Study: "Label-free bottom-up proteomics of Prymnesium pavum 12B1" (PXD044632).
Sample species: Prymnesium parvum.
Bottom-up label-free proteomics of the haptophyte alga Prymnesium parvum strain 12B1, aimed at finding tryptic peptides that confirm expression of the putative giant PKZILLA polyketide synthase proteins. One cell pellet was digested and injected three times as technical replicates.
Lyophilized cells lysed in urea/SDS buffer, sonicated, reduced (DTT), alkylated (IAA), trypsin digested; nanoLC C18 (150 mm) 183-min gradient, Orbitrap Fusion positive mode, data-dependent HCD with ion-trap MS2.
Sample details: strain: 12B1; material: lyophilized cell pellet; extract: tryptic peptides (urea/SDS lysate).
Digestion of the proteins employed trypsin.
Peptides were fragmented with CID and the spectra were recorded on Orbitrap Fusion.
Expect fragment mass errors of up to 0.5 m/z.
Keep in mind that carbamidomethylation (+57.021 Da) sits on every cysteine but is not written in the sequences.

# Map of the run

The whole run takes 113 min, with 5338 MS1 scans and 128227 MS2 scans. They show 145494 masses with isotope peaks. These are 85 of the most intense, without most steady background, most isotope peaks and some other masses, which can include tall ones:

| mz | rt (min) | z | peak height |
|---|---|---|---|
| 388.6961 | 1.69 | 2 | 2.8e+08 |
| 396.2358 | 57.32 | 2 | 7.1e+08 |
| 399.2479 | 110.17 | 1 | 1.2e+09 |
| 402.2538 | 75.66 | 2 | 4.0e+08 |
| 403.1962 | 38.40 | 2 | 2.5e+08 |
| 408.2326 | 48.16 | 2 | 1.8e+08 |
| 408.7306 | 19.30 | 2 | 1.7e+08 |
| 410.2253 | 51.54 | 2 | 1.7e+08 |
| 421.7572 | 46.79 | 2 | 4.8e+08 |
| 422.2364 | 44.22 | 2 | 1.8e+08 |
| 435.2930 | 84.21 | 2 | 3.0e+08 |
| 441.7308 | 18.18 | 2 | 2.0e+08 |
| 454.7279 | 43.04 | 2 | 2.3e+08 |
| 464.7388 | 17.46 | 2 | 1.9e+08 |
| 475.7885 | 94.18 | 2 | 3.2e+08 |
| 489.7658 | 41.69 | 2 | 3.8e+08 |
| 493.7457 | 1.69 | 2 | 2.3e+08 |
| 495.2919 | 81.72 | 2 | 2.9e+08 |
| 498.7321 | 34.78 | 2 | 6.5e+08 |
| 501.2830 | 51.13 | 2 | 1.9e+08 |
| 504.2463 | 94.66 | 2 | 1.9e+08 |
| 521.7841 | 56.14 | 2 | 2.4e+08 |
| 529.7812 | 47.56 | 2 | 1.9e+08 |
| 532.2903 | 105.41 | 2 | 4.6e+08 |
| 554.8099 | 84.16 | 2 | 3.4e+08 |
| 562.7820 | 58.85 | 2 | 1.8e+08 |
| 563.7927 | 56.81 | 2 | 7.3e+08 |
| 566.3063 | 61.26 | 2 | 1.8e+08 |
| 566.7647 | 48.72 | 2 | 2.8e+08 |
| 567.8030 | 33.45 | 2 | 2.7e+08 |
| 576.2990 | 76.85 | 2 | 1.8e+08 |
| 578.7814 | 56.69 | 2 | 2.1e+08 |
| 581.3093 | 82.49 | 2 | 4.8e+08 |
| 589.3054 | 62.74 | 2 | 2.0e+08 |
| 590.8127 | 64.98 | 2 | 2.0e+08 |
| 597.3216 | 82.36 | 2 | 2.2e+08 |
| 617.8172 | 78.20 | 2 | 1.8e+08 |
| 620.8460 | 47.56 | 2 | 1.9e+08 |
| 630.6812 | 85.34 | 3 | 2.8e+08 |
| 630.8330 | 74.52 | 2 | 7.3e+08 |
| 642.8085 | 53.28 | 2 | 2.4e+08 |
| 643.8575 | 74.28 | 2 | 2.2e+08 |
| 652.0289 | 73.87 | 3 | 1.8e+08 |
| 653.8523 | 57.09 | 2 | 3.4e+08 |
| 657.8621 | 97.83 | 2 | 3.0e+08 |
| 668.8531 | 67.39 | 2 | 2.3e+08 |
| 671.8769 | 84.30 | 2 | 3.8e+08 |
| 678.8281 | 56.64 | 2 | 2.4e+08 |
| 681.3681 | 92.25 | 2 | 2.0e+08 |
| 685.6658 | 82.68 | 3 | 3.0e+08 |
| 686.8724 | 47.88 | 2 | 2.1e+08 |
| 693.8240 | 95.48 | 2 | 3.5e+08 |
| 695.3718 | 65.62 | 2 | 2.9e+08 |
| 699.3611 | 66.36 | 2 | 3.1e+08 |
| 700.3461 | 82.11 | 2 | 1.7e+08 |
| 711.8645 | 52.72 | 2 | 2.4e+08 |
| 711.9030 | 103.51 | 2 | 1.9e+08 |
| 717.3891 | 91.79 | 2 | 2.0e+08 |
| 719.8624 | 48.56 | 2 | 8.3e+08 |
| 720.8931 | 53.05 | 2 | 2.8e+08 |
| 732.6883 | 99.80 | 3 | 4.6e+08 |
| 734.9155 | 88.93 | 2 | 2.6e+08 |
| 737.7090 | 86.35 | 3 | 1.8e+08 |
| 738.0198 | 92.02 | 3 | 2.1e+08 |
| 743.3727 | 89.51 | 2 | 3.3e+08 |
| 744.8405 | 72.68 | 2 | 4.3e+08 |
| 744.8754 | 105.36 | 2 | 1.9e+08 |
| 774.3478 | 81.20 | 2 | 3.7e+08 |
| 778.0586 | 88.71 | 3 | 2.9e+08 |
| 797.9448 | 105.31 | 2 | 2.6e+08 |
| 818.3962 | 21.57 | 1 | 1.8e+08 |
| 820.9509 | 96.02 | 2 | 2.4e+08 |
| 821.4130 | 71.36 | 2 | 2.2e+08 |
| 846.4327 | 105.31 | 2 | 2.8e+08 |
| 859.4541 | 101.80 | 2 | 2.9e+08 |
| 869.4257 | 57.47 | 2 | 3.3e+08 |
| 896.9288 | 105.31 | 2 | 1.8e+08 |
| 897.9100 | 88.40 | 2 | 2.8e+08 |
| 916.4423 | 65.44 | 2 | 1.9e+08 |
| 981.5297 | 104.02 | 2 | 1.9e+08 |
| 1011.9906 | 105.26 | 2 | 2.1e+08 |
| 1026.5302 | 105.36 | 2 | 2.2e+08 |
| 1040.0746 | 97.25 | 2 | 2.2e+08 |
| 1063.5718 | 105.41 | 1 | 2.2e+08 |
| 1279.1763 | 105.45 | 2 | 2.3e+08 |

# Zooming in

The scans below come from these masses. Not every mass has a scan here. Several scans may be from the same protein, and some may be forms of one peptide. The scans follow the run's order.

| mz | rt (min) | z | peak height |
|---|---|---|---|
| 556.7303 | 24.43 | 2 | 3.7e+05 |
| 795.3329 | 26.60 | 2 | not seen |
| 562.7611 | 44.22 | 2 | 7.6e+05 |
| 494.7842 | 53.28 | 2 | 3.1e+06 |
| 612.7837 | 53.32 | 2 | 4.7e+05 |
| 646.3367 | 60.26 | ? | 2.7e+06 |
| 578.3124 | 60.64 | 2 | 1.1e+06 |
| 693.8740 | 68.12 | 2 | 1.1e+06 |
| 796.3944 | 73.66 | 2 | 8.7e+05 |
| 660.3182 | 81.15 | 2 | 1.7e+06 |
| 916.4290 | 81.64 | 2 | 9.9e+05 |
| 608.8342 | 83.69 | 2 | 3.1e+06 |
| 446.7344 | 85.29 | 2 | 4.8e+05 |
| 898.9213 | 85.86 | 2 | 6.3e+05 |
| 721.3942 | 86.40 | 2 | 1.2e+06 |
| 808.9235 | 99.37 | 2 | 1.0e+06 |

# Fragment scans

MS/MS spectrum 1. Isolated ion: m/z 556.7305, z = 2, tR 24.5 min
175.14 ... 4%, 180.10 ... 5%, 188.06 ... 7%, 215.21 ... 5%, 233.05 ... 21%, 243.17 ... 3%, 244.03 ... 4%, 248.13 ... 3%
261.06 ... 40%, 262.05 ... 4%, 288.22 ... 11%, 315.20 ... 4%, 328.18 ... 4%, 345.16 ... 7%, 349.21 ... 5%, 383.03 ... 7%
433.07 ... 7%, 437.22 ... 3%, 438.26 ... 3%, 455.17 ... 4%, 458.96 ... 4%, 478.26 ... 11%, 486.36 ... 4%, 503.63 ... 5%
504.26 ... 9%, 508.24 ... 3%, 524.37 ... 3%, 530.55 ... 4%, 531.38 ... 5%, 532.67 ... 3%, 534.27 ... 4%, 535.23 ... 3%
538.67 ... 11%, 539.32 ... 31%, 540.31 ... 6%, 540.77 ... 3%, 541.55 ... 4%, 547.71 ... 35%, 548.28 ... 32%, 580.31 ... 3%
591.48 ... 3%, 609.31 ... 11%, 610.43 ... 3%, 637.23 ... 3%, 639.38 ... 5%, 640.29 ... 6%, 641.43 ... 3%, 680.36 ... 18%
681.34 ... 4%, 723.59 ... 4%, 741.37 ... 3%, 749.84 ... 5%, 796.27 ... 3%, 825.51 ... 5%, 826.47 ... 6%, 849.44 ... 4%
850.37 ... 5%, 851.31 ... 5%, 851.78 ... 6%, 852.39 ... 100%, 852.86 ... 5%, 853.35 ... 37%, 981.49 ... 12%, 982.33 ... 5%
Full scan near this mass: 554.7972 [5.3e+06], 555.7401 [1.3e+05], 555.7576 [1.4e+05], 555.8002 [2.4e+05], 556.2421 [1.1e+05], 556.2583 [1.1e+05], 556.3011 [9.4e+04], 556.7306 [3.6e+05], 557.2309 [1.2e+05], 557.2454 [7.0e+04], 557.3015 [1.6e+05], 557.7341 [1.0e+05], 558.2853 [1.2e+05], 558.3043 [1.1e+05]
Peak assignments: y(8)+ at 852.39; b(2)+ at 261.06; p-H2O++ at 547.71; a(2)+ at 233.05; y(6)+ at 680.36; y(9)+ at 981.49; y(4)+ at 478.26; y(5)+ at 609.31; b(5)+ at 504.26; b(4)+ at 433.07; y(9)+ isotope at 982.33; y(3)+ at 349.21; y(6)+ isotope at 681.34; y(2)+ at 248.13; b(2)-H2O+ at 243.17; y(5)+ isotope at 610.43
Putative IDs:
  MEGDAMETTK	near certain, 99%
Source protein: Myosin motor domain-containing protein (AB1Y20_003988, A0AB34J8H1)

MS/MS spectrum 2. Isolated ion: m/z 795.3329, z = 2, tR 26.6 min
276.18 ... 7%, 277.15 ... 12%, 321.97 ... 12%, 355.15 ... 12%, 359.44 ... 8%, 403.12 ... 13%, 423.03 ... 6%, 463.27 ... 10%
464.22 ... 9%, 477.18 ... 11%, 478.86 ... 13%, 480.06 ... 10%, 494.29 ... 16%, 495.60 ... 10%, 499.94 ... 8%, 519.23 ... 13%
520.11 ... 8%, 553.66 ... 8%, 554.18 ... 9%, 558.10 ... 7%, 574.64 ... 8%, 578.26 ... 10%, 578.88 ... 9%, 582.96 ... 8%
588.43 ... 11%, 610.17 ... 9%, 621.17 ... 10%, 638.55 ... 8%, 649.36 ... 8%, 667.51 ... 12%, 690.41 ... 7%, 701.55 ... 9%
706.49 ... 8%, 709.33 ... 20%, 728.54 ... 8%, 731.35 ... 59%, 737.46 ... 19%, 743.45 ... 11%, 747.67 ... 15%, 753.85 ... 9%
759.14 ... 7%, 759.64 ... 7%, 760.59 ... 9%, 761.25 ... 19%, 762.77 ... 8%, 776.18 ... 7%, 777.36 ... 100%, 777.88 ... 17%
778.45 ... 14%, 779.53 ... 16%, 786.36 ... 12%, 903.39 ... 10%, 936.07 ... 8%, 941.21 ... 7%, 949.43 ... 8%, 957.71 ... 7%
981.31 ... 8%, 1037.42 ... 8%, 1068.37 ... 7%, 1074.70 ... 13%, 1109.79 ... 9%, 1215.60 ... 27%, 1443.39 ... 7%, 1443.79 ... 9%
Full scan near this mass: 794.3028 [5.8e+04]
Peak assignments: y(11)+ at 1215.60; y(13)++ at 709.33; p-H2O++ at 786.36; b(10)-H2O+ at 1037.42; y(9)+ at 981.31; b(14)+ at 1443.39
Putative IDs:
  TAAMSM(ox)ETSEASETK	very likely, 85%
Source protein: Myosin motor domain-containing protein (AB1Y20_003988, A0AB34J8H1)

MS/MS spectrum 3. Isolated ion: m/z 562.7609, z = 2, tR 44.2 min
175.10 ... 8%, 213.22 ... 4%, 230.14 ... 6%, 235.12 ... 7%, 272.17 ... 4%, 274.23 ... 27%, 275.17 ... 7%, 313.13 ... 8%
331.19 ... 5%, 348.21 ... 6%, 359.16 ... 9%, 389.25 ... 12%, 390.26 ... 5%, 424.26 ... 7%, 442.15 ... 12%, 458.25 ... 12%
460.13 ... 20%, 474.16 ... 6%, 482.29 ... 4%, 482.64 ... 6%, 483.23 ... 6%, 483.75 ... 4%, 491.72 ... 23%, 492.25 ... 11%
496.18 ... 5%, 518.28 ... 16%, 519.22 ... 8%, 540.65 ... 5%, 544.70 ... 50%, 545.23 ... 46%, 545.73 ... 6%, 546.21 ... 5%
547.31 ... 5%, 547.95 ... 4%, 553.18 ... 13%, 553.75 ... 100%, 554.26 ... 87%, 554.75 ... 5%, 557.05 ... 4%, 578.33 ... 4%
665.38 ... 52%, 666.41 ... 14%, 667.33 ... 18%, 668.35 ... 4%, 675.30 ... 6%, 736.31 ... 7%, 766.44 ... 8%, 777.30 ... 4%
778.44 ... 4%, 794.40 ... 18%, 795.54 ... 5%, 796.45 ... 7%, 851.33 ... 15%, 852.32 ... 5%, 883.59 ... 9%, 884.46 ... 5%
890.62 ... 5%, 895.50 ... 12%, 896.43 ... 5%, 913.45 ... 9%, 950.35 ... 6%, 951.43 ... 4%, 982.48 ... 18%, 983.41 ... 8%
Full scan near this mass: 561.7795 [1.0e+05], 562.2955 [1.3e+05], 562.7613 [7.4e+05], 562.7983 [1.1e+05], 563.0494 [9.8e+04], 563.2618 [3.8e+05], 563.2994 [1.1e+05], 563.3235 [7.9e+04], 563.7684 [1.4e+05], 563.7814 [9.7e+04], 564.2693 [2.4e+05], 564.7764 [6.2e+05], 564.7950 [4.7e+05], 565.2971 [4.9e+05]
Peak assignments: p-H2O++ at 553.75; y(5)+ at 665.38; y(2)+ at 274.23; y(8)++ at 491.72; b(5)+ at 460.13; y(6)+ at 794.40; y(8)+ at 982.48; y(4)+ at 518.28; b(8)+ at 851.33; y(5)+ isotope at 666.41; y(7)+ at 895.50; y(3)+ at 389.25; b(5)-H2O+ at 442.15; b(4)-H2O+ at 313.13; y(1)+ at 175.10; y(8)+ isotope at 983.41; b(7)+ at 736.31; b(9)+ at 950.35; b(3)+ at 230.14; b(8)+ isotope at 852.32; y(7)+ isotope at 896.43; b(4)+ at 331.19; y(6)+ isotope at 795.54; b(9)+ isotope at 951.43; y(6)-NH3+ at 777.30
Putative IDs:
  AASTEFEDVR	near certain, 99%
Source protein: Myosin motor domain-containing protein (AB1Y20_003988, A0AB34J8H1)

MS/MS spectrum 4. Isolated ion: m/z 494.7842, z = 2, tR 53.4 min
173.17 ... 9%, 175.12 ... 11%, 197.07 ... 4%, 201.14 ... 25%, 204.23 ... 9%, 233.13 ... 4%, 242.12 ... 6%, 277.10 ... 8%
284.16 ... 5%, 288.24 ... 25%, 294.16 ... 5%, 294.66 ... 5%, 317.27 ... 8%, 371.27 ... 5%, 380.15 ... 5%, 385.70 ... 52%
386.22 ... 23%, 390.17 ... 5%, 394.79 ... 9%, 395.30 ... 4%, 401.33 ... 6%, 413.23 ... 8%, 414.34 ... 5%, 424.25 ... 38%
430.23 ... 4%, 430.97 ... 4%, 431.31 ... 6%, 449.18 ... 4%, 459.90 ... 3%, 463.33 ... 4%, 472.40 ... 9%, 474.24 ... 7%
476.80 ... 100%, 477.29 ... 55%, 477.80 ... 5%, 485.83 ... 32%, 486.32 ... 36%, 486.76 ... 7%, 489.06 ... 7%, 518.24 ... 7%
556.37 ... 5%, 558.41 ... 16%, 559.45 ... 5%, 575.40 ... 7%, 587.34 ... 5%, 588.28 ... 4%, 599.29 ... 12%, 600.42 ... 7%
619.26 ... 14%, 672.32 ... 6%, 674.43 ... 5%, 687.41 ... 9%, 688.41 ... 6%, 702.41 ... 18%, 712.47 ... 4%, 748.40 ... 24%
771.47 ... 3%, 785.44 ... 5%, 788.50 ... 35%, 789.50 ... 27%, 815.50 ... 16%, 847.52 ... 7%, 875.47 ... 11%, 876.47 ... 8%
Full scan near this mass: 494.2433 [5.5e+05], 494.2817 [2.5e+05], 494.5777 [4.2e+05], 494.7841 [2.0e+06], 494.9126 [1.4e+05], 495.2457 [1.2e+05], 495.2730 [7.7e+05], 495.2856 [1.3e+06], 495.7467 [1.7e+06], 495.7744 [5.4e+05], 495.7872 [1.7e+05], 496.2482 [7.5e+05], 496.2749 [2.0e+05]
Peak assignments: y(8)-H2O++ at 385.70; y(8)+ at 788.50; p-H2O++ at 485.83; b(2)+ at 201.14; y(6)+ at 558.41; y(9)+ at 875.47; y(7)+ at 687.41; y(2)+ at 204.23; y(8)++ at 394.79; a(2)+ at 173.17; y(3)+ at 317.27; b(7)+ at 672.32; b(4)+ at 431.31; y(6)+ isotope at 559.45; b(3)-H2O+ at 284.16; b(8)+ at 785.44; y(8)-NH3+ at 771.47
Putative IDs:
  ISTEGALLGK	near certain, 99%
Source protein: Myosin motor domain-containing protein (AB1Y20_003988, A0AB34J8H1)

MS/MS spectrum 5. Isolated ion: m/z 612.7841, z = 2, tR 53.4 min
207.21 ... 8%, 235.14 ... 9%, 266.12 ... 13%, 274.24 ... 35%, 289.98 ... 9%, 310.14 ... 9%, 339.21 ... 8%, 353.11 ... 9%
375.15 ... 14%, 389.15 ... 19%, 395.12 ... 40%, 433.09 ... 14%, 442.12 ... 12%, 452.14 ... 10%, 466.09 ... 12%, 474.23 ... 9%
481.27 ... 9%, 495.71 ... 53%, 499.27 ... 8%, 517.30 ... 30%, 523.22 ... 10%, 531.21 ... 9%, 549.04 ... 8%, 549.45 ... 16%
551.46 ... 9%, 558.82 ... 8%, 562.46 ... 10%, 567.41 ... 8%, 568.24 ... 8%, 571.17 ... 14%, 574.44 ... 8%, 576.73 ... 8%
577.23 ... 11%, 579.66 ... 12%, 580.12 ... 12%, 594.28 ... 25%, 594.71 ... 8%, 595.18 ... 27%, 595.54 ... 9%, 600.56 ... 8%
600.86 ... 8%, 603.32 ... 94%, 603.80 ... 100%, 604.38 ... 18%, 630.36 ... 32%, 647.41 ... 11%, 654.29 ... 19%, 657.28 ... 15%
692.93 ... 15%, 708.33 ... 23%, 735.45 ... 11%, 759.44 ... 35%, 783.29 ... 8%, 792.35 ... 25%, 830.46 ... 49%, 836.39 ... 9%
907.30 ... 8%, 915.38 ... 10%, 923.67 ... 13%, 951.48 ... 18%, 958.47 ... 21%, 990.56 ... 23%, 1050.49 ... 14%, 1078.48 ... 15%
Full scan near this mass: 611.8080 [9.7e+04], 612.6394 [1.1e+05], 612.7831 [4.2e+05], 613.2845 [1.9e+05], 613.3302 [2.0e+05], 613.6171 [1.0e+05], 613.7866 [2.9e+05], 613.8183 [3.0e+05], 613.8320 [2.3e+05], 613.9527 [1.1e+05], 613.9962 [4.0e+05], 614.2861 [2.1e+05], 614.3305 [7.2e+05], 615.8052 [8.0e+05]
Peak assignments: p-H2O++ at 603.80; y(8)++ at 495.71; y(7)+ at 830.46; b(3)+ at 395.12; y(6)+ at 759.44; y(2)+ at 274.24; y(5)+ at 630.36; y(4)+ at 517.30; b(5)+ at 595.18; b(6)+ at 708.33; y(8)+ at 990.56; y(3)+ at 389.15; b(8)+ at 951.48; b(9)+ at 1050.49; b(4)+ at 466.09; b(5)-H2O+ at 577.23; b(7)+ at 836.39; b(2)+ at 235.14; y(4)-H2O+ at 499.27; a(2)+ at 207.21
Putative IDs:
  YACAELQDVR	near certain, 99%
Source protein: Myosin motor domain-containing protein (AB1Y20_003988, A0AB34J8H1)

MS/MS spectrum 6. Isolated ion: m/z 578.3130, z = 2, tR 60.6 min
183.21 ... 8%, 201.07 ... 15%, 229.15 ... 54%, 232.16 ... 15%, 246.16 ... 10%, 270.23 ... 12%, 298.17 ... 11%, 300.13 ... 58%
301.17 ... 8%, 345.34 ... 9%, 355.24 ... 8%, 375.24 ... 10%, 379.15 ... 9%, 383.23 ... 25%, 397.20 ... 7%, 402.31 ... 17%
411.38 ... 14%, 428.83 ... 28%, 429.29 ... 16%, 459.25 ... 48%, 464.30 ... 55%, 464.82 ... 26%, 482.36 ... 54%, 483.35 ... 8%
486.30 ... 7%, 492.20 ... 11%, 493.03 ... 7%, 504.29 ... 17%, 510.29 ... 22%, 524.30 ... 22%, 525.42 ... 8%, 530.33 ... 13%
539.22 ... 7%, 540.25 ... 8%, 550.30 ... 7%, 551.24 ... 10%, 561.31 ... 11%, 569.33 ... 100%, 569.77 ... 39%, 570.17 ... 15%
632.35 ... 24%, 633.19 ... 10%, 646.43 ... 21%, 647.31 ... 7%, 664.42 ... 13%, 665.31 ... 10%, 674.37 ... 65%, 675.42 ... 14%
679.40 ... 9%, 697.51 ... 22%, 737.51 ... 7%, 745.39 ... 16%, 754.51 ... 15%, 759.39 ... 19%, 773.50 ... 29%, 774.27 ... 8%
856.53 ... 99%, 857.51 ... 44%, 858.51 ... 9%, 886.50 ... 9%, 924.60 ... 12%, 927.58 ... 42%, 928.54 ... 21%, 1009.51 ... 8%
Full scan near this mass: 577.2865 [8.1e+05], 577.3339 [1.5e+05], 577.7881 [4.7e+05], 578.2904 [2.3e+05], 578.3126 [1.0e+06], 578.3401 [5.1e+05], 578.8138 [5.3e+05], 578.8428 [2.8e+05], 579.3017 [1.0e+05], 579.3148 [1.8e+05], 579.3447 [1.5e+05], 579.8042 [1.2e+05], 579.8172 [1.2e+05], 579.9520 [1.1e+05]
Peak assignments: p-H2O++ at 569.33; y(8)+ at 856.53; b(3)+ at 300.13; y(9)++ at 464.30; b(2)+ at 229.15; y(8)+ isotope at 857.51; y(9)+ at 927.58; y(8)++ at 428.83; b(5)+ at 510.29; y(9)+ isotope at 928.54; y(6)+ at 646.43; y(7)+ at 759.39; y(4)+ at 504.29; a(2)+ at 201.07; y(2)+ at 246.16; y(3)+ at 375.24; b(4)-H2O+ at 379.15; b(10)+ at 1009.51; b(4)+ at 397.20; y(4)-H2O+ at 486.30; y(6)+ isotope at 647.31
Putative IDs:
  LDAPLAAEEVK	near certain, 99%
Source protein: Myosin motor domain-containing protein (AB1Y20_003988, A0AB34J8H1)

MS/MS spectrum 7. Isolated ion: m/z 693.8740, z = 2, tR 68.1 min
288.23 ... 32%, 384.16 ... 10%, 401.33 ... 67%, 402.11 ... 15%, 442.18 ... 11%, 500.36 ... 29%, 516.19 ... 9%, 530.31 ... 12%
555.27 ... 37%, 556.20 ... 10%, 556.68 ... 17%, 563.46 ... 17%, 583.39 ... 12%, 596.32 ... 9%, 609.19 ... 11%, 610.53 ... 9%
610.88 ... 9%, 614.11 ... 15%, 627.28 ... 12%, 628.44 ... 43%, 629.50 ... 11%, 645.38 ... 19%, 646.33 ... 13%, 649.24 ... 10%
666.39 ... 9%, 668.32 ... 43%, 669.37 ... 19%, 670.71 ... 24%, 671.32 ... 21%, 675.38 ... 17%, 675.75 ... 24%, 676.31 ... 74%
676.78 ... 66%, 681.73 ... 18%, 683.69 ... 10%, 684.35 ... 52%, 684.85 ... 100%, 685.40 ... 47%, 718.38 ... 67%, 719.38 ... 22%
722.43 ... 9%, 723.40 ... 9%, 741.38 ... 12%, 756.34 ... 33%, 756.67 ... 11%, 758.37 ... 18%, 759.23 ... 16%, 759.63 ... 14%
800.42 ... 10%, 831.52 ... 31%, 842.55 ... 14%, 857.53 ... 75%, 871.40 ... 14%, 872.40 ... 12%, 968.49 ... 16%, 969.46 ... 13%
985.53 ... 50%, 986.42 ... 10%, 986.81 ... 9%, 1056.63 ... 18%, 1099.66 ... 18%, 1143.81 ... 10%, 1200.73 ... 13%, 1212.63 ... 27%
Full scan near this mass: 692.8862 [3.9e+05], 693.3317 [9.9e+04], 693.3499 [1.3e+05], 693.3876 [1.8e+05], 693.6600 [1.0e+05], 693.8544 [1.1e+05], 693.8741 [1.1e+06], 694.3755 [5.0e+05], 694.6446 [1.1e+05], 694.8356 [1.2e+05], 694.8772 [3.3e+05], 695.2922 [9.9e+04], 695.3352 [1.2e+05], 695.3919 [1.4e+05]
Peak assignments: p-H2O++ at 684.85; y(7)+ at 857.53; y(3)+ at 401.33; y(8)+ at 985.53; y(5)+ at 628.44; y(6)+ at 756.34; y(2)+ at 288.23; y(4)+ at 500.36; b(11)+ at 1212.63; y(9)+ at 1056.63; b(10)+ at 1099.66; b(9)-H2O+ at 968.49; y(11)+ at 1200.73; b(7)-H2O+ at 741.38; b(5)+ at 530.31; y(5)+ isotope at 629.50; b(4)-H2O+ at 384.16
Putative IDs:
  WGSAQTQQVILR	near certain, 99%
Source protein: Myosin motor domain-containing protein (AB1Y20_003988, A0AB34J8H1)

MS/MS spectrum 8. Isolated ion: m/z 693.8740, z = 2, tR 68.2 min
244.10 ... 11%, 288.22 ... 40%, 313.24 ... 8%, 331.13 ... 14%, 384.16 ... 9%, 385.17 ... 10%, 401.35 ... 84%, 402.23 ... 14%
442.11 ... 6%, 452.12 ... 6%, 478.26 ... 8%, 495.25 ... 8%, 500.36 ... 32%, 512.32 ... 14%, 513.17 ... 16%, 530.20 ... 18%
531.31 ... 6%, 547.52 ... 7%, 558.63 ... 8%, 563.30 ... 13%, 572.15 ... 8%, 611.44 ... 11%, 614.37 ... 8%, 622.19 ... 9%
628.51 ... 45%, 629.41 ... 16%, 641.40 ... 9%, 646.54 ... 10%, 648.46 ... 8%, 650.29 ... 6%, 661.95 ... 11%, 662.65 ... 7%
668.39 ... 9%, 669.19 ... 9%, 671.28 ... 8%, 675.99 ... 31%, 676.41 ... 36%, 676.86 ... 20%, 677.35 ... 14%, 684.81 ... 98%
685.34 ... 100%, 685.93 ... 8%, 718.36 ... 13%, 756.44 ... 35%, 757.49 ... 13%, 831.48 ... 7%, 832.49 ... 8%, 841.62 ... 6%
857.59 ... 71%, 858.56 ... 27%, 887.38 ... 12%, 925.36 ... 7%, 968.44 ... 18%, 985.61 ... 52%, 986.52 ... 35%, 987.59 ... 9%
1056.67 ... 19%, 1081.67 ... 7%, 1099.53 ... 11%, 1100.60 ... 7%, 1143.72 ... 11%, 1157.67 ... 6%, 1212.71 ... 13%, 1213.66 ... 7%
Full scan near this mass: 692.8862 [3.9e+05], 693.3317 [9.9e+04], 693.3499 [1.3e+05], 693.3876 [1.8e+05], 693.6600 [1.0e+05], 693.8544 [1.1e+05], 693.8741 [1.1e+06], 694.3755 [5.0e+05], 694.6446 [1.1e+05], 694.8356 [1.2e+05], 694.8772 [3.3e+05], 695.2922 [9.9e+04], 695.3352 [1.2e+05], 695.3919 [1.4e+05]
Same precursor as scan 7 and at about the same time. Shared peaks include scan 7's y(2)+, y(3)+, y(4)+, y(5)+, y(6)+, y(7)+, y(8)+ and y(9)+.
Peak assignments: p-H2O++ at 685.34; y(3)+ at 401.35; y(7)+ at 857.59; y(8)+ at 985.61; y(5)+ at 628.51; y(2)+ at 288.22; y(6)+ at 756.44; y(4)+ at 500.36; y(7)+ isotope at 858.56; y(9)+ at 1056.67; b(5)+ at 530.20; b(9)-H2O+ at 968.44; y(5)+ isotope at 629.41; b(5)-NH3+ at 513.17; b(3)+ at 331.13; b(5)-H2O+ at 512.32; b(4)+ at 402.23; y(6)+ isotope at 757.49; b(11)+ at 1212.71; b(8)+ at 887.38; b(2)+ at 244.10; y(10)+ at 1143.72; y(5)-NH3+ at 611.44; b(10)+ at 1099.53; b(4)-NH3+ at 385.17; b(4)-H2O+ at 384.16; b(6)-NH3+ at 614.37; b(3)-H2O+ at 313.24; b(11)+ isotope at 1213.66; b(10)-H2O+ at 1081.67; b(10)+ isotope at 1100.60; b(5)+ isotope at 531.31
Putative IDs:
  WGSAQTQQVILR	near certain, 99%
Source protein: Myosin motor domain-containing protein (AB1Y20_003988, A0AB34J8H1)

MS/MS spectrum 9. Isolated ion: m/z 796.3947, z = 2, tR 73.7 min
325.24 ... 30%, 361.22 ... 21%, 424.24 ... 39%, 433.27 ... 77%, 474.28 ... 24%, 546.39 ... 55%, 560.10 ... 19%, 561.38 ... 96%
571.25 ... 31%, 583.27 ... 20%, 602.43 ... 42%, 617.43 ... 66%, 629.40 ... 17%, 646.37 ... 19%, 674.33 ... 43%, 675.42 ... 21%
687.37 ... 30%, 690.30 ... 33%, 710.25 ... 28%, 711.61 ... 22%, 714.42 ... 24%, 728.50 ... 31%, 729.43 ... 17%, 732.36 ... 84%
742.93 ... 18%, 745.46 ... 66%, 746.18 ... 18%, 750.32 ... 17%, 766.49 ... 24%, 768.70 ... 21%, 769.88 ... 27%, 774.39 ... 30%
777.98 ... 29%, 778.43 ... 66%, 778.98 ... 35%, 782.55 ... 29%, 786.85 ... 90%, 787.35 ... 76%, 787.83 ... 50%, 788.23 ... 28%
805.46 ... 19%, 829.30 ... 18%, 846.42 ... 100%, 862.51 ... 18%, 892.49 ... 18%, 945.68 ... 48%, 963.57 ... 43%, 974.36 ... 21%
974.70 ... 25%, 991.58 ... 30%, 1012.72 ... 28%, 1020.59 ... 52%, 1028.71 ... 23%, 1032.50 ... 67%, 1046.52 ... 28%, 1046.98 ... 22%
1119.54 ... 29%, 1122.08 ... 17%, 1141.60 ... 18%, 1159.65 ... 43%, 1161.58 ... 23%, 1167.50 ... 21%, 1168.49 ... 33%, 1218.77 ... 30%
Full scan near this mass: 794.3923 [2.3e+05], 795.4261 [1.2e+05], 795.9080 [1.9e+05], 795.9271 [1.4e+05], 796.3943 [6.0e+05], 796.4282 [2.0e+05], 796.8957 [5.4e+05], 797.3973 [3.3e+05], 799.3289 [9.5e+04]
Peak assignments: y(8)+ at 846.42; y(4)+ at 433.27; p-H2O++ at 787.35; y(10)+ at 1032.50; y(7)+ at 745.46; y(6)+ at 617.43; y(5)+ at 546.39; y(9)+ at 945.68; b(11)+ at 1159.65; b(10)+ at 1046.52; y(11)+ at 1161.58; b(11)-H2O+ at 1141.60; b(6)-H2O+ at 629.40
Putative IDs:
  LSTEESVTQALSNGR	near certain, 99%
Source protein: Myosin motor domain-containing protein (AB1Y20_003988, A0AB34J8H1)

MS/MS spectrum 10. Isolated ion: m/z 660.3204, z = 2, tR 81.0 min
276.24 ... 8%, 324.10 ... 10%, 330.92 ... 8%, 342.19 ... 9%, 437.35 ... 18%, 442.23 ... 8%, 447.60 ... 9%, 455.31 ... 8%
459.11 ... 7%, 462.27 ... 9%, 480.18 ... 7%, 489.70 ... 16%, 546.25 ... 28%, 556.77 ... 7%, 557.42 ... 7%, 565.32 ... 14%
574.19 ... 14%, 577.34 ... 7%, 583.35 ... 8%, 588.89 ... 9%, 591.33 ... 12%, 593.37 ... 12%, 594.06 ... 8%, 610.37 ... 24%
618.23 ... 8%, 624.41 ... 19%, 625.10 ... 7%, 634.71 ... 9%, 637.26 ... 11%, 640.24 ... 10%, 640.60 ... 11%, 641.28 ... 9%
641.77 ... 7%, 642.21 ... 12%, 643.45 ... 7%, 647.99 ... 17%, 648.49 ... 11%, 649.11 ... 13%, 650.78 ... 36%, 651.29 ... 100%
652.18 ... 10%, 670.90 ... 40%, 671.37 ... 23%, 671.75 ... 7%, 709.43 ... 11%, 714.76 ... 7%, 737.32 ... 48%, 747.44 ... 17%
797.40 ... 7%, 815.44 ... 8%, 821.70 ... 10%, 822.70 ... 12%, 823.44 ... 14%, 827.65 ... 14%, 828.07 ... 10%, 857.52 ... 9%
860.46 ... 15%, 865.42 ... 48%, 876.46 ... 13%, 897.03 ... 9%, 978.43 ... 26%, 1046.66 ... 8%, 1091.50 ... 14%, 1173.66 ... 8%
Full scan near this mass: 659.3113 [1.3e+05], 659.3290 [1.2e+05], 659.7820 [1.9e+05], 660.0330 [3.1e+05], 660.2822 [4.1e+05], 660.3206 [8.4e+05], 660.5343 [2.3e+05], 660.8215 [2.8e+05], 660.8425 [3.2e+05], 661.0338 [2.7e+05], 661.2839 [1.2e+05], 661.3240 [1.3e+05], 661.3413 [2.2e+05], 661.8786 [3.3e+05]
Peak assignments: p-H2O++ at 651.29; y(6)+ at 865.42; y(5)+ at 737.32; y(8)++ at 546.25; y(7)+ at 978.43; b(4)-H2O+ at 437.35; y(7)++ at 489.70; b(5)-H2O+ at 565.32; y(8)+ at 1091.50; b(3)-H2O+ at 324.10; y(3)+ at 462.27; b(3)+ at 342.19; y(2)+ at 276.24; b(4)+ at 455.31; b(5)+ at 583.35; y(9)-NH3+ at 1173.66; y(4)+ at 577.34
Putative IDs:
  EVLLQCDWTR	near certain, 99%
Source protein: Myosin motor domain-containing protein (AB1Y20_003988, A0AB34J8H1)

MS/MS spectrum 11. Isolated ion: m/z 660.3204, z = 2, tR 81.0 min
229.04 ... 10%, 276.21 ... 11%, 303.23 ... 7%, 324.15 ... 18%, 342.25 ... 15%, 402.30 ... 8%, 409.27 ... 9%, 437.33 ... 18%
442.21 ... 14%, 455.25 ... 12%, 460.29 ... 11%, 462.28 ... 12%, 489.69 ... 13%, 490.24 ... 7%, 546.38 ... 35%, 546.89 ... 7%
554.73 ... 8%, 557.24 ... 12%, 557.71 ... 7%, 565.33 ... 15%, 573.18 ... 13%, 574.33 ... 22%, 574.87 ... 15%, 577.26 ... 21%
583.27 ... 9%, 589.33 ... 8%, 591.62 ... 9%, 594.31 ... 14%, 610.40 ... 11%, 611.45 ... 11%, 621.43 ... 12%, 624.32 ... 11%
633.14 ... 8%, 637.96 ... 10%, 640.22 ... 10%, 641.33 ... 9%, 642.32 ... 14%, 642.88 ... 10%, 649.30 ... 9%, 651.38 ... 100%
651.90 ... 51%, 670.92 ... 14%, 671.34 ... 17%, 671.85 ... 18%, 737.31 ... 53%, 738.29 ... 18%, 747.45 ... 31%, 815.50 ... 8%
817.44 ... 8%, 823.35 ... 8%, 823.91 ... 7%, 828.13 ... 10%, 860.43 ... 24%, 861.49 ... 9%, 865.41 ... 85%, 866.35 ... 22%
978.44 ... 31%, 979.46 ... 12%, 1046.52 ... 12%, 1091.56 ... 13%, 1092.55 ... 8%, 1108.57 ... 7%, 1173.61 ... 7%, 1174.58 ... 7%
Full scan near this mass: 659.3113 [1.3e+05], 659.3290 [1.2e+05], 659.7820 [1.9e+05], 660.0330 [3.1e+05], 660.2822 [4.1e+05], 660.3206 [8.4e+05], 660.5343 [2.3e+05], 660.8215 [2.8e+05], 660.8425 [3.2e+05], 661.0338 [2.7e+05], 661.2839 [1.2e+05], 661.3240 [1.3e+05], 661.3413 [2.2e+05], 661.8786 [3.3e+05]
Same precursor as scan 10 and at about the same time. The peaks in common include that scan's y(2)+, y(3)+, y(4)+, y(5)+, y(6)+, y(7)+, y(8)+ and y(8)++.
Peak assignments: p-H2O++ at 651.38; y(6)+ at 865.41; y(5)+ at 737.31; y(8)++ at 546.38; y(7)+ at 978.44; y(6)+ isotope at 866.35; y(4)+ at 577.26; b(4)-H2O+ at 437.33; b(3)-H2O+ at 324.15; y(5)+ isotope at 738.29; b(3)+ at 342.25; b(5)-H2O+ at 565.33; y(8)+ at 1091.56; b(4)+ at 455.25; y(7)+ isotope at 979.46; y(3)+ at 462.28; y(2)+ at 276.21; b(2)+ at 229.04; b(5)+ at 583.27; y(8)+ isotope at 1092.55; y(9)-NH3+ at 1173.61
Putative IDs:
  EVLLQCDWTR	near certain, 99%
Source protein: Myosin motor domain-containing protein (AB1Y20_003988, A0AB34J8H1)

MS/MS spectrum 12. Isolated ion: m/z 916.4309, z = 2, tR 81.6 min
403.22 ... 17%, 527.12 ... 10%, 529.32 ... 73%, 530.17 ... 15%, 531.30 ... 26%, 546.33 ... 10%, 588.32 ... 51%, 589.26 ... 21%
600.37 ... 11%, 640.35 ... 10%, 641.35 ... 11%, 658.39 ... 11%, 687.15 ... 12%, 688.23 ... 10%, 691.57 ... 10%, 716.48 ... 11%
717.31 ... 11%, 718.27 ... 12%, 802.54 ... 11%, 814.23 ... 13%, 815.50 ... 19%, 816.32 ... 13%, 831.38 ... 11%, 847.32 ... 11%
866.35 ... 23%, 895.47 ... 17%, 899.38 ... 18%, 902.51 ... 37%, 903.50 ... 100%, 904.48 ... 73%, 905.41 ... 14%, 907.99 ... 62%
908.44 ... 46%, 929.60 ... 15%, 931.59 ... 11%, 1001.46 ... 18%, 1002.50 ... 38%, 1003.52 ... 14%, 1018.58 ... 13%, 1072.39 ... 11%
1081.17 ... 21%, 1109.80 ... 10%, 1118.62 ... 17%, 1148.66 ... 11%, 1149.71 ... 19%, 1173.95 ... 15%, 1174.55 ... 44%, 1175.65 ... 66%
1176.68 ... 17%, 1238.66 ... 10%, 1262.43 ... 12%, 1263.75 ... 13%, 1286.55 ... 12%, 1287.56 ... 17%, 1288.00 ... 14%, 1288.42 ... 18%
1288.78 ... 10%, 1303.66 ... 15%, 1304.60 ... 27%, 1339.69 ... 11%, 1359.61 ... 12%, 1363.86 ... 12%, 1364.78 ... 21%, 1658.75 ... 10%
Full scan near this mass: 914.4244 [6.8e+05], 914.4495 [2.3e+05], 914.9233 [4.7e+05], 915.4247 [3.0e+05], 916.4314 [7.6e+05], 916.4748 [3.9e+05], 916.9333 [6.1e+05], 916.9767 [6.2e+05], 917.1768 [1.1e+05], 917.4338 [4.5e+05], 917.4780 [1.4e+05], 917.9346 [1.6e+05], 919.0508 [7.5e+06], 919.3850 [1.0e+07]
Peak assignments: y(8)+ at 903.50; y(8)+ isotope at 904.48; y(11)+ at 1174.55; y(9)+ at 1002.50; y(4)+ at 531.30; y(12)+ at 1287.56; b(4)+ at 403.22; b(10)+ at 929.60; y(9)+ isotope at 1003.52; b(7)+ at 658.39; b(7)-H2O+ at 640.35
Putative IDs:
  SSLDAAIGDVGEADEVQR	very likely, 90%
Source protein: Myosin motor domain-containing protein (AB1Y20_003988, A0AB34J8H1)

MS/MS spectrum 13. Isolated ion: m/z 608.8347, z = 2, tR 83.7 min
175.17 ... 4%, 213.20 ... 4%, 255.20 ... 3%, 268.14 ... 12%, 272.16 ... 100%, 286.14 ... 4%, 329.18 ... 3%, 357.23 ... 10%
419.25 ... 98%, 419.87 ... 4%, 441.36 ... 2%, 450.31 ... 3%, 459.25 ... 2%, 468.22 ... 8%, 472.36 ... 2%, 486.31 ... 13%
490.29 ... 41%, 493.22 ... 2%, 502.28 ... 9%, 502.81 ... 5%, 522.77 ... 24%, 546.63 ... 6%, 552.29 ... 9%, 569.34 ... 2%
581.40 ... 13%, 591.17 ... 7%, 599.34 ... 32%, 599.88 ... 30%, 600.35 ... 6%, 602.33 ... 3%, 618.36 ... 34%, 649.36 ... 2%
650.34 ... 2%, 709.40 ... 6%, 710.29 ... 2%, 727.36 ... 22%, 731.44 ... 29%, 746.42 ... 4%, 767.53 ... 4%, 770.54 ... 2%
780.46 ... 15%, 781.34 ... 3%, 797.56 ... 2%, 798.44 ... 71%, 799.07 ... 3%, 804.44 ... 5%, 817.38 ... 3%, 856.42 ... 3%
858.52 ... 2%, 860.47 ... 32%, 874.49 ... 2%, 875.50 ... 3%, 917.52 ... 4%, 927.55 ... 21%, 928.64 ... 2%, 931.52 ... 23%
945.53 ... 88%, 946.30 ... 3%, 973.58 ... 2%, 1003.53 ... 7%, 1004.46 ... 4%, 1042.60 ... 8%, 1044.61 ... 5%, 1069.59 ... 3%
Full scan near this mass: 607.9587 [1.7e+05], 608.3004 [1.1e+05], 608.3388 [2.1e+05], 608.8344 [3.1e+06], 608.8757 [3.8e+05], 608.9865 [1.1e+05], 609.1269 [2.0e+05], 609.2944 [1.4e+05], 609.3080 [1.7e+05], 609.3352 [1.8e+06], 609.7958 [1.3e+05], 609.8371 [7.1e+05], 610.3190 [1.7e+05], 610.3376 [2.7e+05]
Peak assignments: y(2)+ at 272.16; y(3)+ at 419.25; b(9)+ at 945.53; b(8)+ at 798.44; y(4)+ at 490.29; y(5)+ at 618.36; y(7)+ at 860.47; b(6)+ at 599.34; p-H2O++ at 599.88; y(6)+ at 731.44; y(9)++ at 522.77; y(8)+ at 931.52; b(7)+ at 727.36; b(9)-H2O+ at 927.55; b(8)-H2O+ at 780.46; b(6)-H2O+ at 581.40; b(5)+ at 486.31; b(3)-H2O+ at 268.14; b(4)+ at 357.23; b(10)+ at 1042.60; b(5)-H2O+ at 468.22; b(7)-H2O+ at 709.40; y(9)+ at 1044.61; y(1)+ at 175.17; b(3)+ at 286.14; a(9)+ at 917.52; a(4)+ at 329.18; y(2)-NH3+ at 255.20; b(9)-H2O+ isotope at 928.64; y(4)-H2O+ at 472.36
Putative IDs:
  ATLAELQAFPR	near certain, 99%
Source protein: Myosin motor domain-containing protein (AB1Y20_003988, A0AB34J8H1)

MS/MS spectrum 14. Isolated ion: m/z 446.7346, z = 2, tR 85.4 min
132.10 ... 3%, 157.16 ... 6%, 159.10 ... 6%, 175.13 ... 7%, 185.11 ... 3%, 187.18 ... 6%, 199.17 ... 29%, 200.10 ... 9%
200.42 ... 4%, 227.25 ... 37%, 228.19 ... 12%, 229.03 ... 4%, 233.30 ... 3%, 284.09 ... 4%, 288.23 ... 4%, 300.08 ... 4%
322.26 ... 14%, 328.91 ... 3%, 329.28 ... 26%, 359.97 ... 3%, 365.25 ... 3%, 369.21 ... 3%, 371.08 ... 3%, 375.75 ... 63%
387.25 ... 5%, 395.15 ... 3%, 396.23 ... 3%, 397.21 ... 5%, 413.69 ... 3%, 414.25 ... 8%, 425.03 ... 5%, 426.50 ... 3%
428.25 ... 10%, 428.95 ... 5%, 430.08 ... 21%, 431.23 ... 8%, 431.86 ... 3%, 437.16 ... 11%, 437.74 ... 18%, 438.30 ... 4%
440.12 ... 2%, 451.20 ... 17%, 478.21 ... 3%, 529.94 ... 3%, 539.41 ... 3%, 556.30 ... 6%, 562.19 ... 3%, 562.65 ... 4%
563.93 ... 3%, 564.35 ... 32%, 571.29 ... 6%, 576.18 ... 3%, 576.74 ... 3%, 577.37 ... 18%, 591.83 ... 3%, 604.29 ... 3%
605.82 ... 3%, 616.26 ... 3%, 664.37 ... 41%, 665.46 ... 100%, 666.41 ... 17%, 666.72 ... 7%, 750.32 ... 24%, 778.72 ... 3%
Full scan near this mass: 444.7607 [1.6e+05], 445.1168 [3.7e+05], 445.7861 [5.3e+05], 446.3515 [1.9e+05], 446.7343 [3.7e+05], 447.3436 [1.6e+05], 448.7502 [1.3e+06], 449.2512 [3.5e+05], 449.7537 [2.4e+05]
Peak assignments: y(5)++ at 375.75; y(4)+ at 564.35; b(3)+ at 329.28; y(5)+ at 750.32; p-H2O++ at 437.74; y(3)+ at 451.20; y(2)+ at 322.26; a(4)+ at 414.25; y(1)+ at 175.13; y(1)-H2O+ at 157.16; W immonium at 159.10; b(5)+ at 571.29
Putative IDs:
  AAWLEFR	near certain, 99%
Source protein: Myosin motor domain-containing protein (AB1Y20_003988, A0AB34J8H1)

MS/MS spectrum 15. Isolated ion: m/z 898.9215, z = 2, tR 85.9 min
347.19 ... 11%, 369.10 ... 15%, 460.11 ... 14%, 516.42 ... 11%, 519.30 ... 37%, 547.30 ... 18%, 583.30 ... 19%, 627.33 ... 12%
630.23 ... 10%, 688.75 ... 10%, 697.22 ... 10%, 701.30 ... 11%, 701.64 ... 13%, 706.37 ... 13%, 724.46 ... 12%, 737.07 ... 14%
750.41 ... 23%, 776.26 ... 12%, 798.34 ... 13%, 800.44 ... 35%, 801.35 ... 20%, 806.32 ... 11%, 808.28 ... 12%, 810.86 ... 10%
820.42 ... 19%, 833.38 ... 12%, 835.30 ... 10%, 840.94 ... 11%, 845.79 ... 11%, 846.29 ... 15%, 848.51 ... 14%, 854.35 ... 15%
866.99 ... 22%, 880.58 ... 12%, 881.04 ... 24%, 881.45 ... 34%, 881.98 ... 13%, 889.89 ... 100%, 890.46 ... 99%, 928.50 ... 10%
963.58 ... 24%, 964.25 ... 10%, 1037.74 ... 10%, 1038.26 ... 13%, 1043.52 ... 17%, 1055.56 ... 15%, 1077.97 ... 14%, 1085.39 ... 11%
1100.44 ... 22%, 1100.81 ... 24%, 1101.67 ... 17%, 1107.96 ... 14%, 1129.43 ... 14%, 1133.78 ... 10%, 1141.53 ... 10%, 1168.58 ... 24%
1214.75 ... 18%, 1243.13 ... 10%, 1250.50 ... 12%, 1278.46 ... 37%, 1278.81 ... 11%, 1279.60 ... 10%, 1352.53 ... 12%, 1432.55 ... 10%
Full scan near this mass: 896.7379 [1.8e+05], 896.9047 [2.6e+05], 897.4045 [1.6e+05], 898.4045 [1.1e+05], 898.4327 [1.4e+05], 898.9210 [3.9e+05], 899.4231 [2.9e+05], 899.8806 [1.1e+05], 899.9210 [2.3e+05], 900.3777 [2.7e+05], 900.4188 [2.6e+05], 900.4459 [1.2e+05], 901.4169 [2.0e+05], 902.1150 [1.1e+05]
Peak assignments: p-H2O++ at 889.89; b(11)+ at 1278.46; y(5)+ at 519.30; y(9)+ at 963.58; y(13)++ at 750.41; y(10)+ at 1100.44; b(5)+ at 583.30; y(11)+ at 1214.75; a(4)+ at 369.10; y(8)+ at 848.51; a(7)+ at 806.32; y(3)+ at 347.19; b(6)+ at 697.22
Putative IDs:
  (pyro)-QADVWNHDTIDTASLK	near certain, 99%
Source protein: Myosin motor domain-containing protein (AB1Y20_003988, A0AB34J8H1)

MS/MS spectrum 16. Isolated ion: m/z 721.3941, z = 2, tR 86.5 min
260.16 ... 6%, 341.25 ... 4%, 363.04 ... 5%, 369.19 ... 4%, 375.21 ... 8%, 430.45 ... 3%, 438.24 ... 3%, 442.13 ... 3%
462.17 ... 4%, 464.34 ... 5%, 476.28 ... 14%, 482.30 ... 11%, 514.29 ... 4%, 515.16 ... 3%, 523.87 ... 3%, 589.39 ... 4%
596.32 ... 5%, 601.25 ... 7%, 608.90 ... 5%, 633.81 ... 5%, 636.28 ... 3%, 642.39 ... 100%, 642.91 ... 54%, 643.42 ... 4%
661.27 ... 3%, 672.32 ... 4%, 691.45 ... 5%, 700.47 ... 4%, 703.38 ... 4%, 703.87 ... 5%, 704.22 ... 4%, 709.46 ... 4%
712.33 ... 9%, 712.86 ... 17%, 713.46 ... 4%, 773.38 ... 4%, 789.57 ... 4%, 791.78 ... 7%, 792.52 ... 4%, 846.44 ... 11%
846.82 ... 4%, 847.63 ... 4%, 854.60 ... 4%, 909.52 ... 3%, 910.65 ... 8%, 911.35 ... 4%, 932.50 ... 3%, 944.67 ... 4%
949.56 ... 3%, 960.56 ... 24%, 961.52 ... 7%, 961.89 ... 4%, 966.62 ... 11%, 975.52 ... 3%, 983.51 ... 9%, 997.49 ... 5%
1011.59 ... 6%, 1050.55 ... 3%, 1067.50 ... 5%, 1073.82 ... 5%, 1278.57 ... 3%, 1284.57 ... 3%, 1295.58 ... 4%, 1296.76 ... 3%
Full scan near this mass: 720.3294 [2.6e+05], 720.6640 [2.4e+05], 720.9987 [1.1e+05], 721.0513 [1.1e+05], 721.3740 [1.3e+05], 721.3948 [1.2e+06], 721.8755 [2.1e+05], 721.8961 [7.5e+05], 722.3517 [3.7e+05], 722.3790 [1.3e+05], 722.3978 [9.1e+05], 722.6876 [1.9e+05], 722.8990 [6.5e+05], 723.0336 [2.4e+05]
Peak assignments: y(12)++ at 642.39; y(9)+ at 960.56; y(4)+ at 476.28; y(8)+ at 846.44; b(5)+ at 482.30; b(10)+ at 966.62; p-H2O++ at 712.33; y(3)+ at 375.21; y(9)+ isotope at 961.52; y(2)+ at 260.16; b(6)+ at 596.32; b(11)+ at 1067.50; b(5)-H2O+ at 464.34; y(6)-H2O+ at 700.47; y(5)+ at 589.39; a(4)+ at 341.25; y(7)+ at 789.57; b(4)+ at 369.19; b(7)-NH3+ at 636.28; b(10)-NH3+ at 949.56; b(11)-NH3+ at 1050.55; b(13)-NH3+ at 1278.57
Putative IDs:
  SAPLLNGAELTDIK	near certain, 99%
Source protein: Myosin motor domain-containing protein (AB1Y20_003988, A0AB34J8H1)

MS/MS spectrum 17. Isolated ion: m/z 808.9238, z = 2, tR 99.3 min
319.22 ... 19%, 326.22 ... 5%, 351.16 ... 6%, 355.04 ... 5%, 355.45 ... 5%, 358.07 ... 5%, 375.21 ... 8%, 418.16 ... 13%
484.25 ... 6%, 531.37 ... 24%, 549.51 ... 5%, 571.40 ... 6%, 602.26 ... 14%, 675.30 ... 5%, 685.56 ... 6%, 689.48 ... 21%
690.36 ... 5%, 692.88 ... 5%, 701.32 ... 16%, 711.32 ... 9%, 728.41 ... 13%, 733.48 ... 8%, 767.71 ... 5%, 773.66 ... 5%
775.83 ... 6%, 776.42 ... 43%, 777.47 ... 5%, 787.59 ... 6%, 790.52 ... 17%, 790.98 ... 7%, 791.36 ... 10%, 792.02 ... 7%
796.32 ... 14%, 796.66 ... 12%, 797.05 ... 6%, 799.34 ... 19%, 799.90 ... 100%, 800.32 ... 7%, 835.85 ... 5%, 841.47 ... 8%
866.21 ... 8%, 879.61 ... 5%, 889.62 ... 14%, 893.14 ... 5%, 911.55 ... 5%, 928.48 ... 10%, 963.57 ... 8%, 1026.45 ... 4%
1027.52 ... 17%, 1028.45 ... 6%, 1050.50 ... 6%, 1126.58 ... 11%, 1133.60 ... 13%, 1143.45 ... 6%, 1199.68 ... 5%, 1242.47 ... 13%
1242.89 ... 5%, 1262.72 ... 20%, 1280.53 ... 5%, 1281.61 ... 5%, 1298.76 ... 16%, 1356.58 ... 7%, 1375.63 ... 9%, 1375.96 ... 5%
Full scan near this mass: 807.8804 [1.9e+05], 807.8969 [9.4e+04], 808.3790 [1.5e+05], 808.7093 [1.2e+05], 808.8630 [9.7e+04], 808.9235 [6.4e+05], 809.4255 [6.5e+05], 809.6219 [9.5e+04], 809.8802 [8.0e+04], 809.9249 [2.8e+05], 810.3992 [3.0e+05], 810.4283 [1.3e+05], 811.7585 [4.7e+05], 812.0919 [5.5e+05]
Peak assignments: p-H2O++ at 799.90; y(8)+ at 776.42; y(5)+ at 531.37; y(7)+ at 689.48; y(12)+ at 1262.72; y(3)+ at 319.22; b(12)+ at 1298.76; y(9)+ at 889.62; y(6)+ at 602.26; b(6)+ at 728.41; y(4)+ at 418.16; y(11)+ at 1133.60; b(8)+ at 928.48; b(6)-NH3+ at 711.32; y(13)+ at 1375.63; b(7)+ at 841.47; a(5)+ at 571.40; b(4)+ at 484.25; b(11)+ at 1199.68; y(7)+ isotope at 690.36; b(8)-NH3+ at 911.55; y(8)+ isotope at 777.47
Putative IDs:
  QLIEDELSSALVSGR	near certain, 99%
Source protein: Myosin motor domain-containing protein (AB1Y20_003988, A0AB34J8H1)

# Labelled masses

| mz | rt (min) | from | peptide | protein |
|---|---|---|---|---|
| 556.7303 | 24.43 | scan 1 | MEGDAMETTK | Myosin motor domain-containing protein (A0AB34J8H1) |
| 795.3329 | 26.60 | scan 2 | TAAMSM(ox)ETSEASETK | Myosin motor domain-containing protein (A0AB34J8H1) |
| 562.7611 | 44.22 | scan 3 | AASTEFEDVR | Myosin motor domain-containing protein (A0AB34J8H1) |
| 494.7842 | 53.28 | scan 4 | ISTEGALLGK | Myosin motor domain-containing protein (A0AB34J8H1) |
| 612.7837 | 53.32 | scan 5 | YACAELQDVR | Myosin motor domain-containing protein (A0AB34J8H1) |
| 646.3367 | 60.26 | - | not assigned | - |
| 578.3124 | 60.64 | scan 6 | LDAPLAAEEVK | Myosin motor domain-containing protein (A0AB34J8H1) |
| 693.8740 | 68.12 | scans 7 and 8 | WGSAQTQQVILR | Myosin motor domain-containing protein (A0AB34J8H1) |
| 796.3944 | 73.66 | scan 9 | LSTEESVTQALSNGR | Myosin motor domain-containing protein (A0AB34J8H1) |
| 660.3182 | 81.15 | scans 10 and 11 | EVLLQCDWTR | Myosin motor domain-containing protein (A0AB34J8H1) |
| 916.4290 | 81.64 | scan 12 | SSLDAAIGDVGEADEVQR | Myosin motor domain-containing protein (A0AB34J8H1) |
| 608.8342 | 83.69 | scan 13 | ATLAELQAFPR | Myosin motor domain-containing protein (A0AB34J8H1) |
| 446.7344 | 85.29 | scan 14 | AAWLEFR | Myosin motor domain-containing protein (A0AB34J8H1) |
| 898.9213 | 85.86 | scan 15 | (pyro)-QADVWNHDTIDTASLK | Myosin motor domain-containing protein (A0AB34J8H1) |
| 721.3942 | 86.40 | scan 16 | SAPLLNGAELTDIK | Myosin motor domain-containing protein (A0AB34J8H1) |
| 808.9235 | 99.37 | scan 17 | QLIEDELSSALVSGR | Myosin motor domain-containing protein (A0AB34J8H1) |

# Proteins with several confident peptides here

- Scans 1, 2, 3, 4, 5, 6, 7, 8, 9, 10, 11, 12, 13, 14, 15, 16 and 17: 15 peptides of Myosin motor domain-containing protein (AB1Y20_003988, A0AB34J8H1). These scans cover residues 627-636, 932-945, 1588-1612, 1745-1762, 1861-1871, 1983-1992, 2137-2147, 2167-2176, 2258-2267, 2343-2358, 3332-3338, 3583-3597, 3825-3836 and 3857-3871 of its 3960 residues.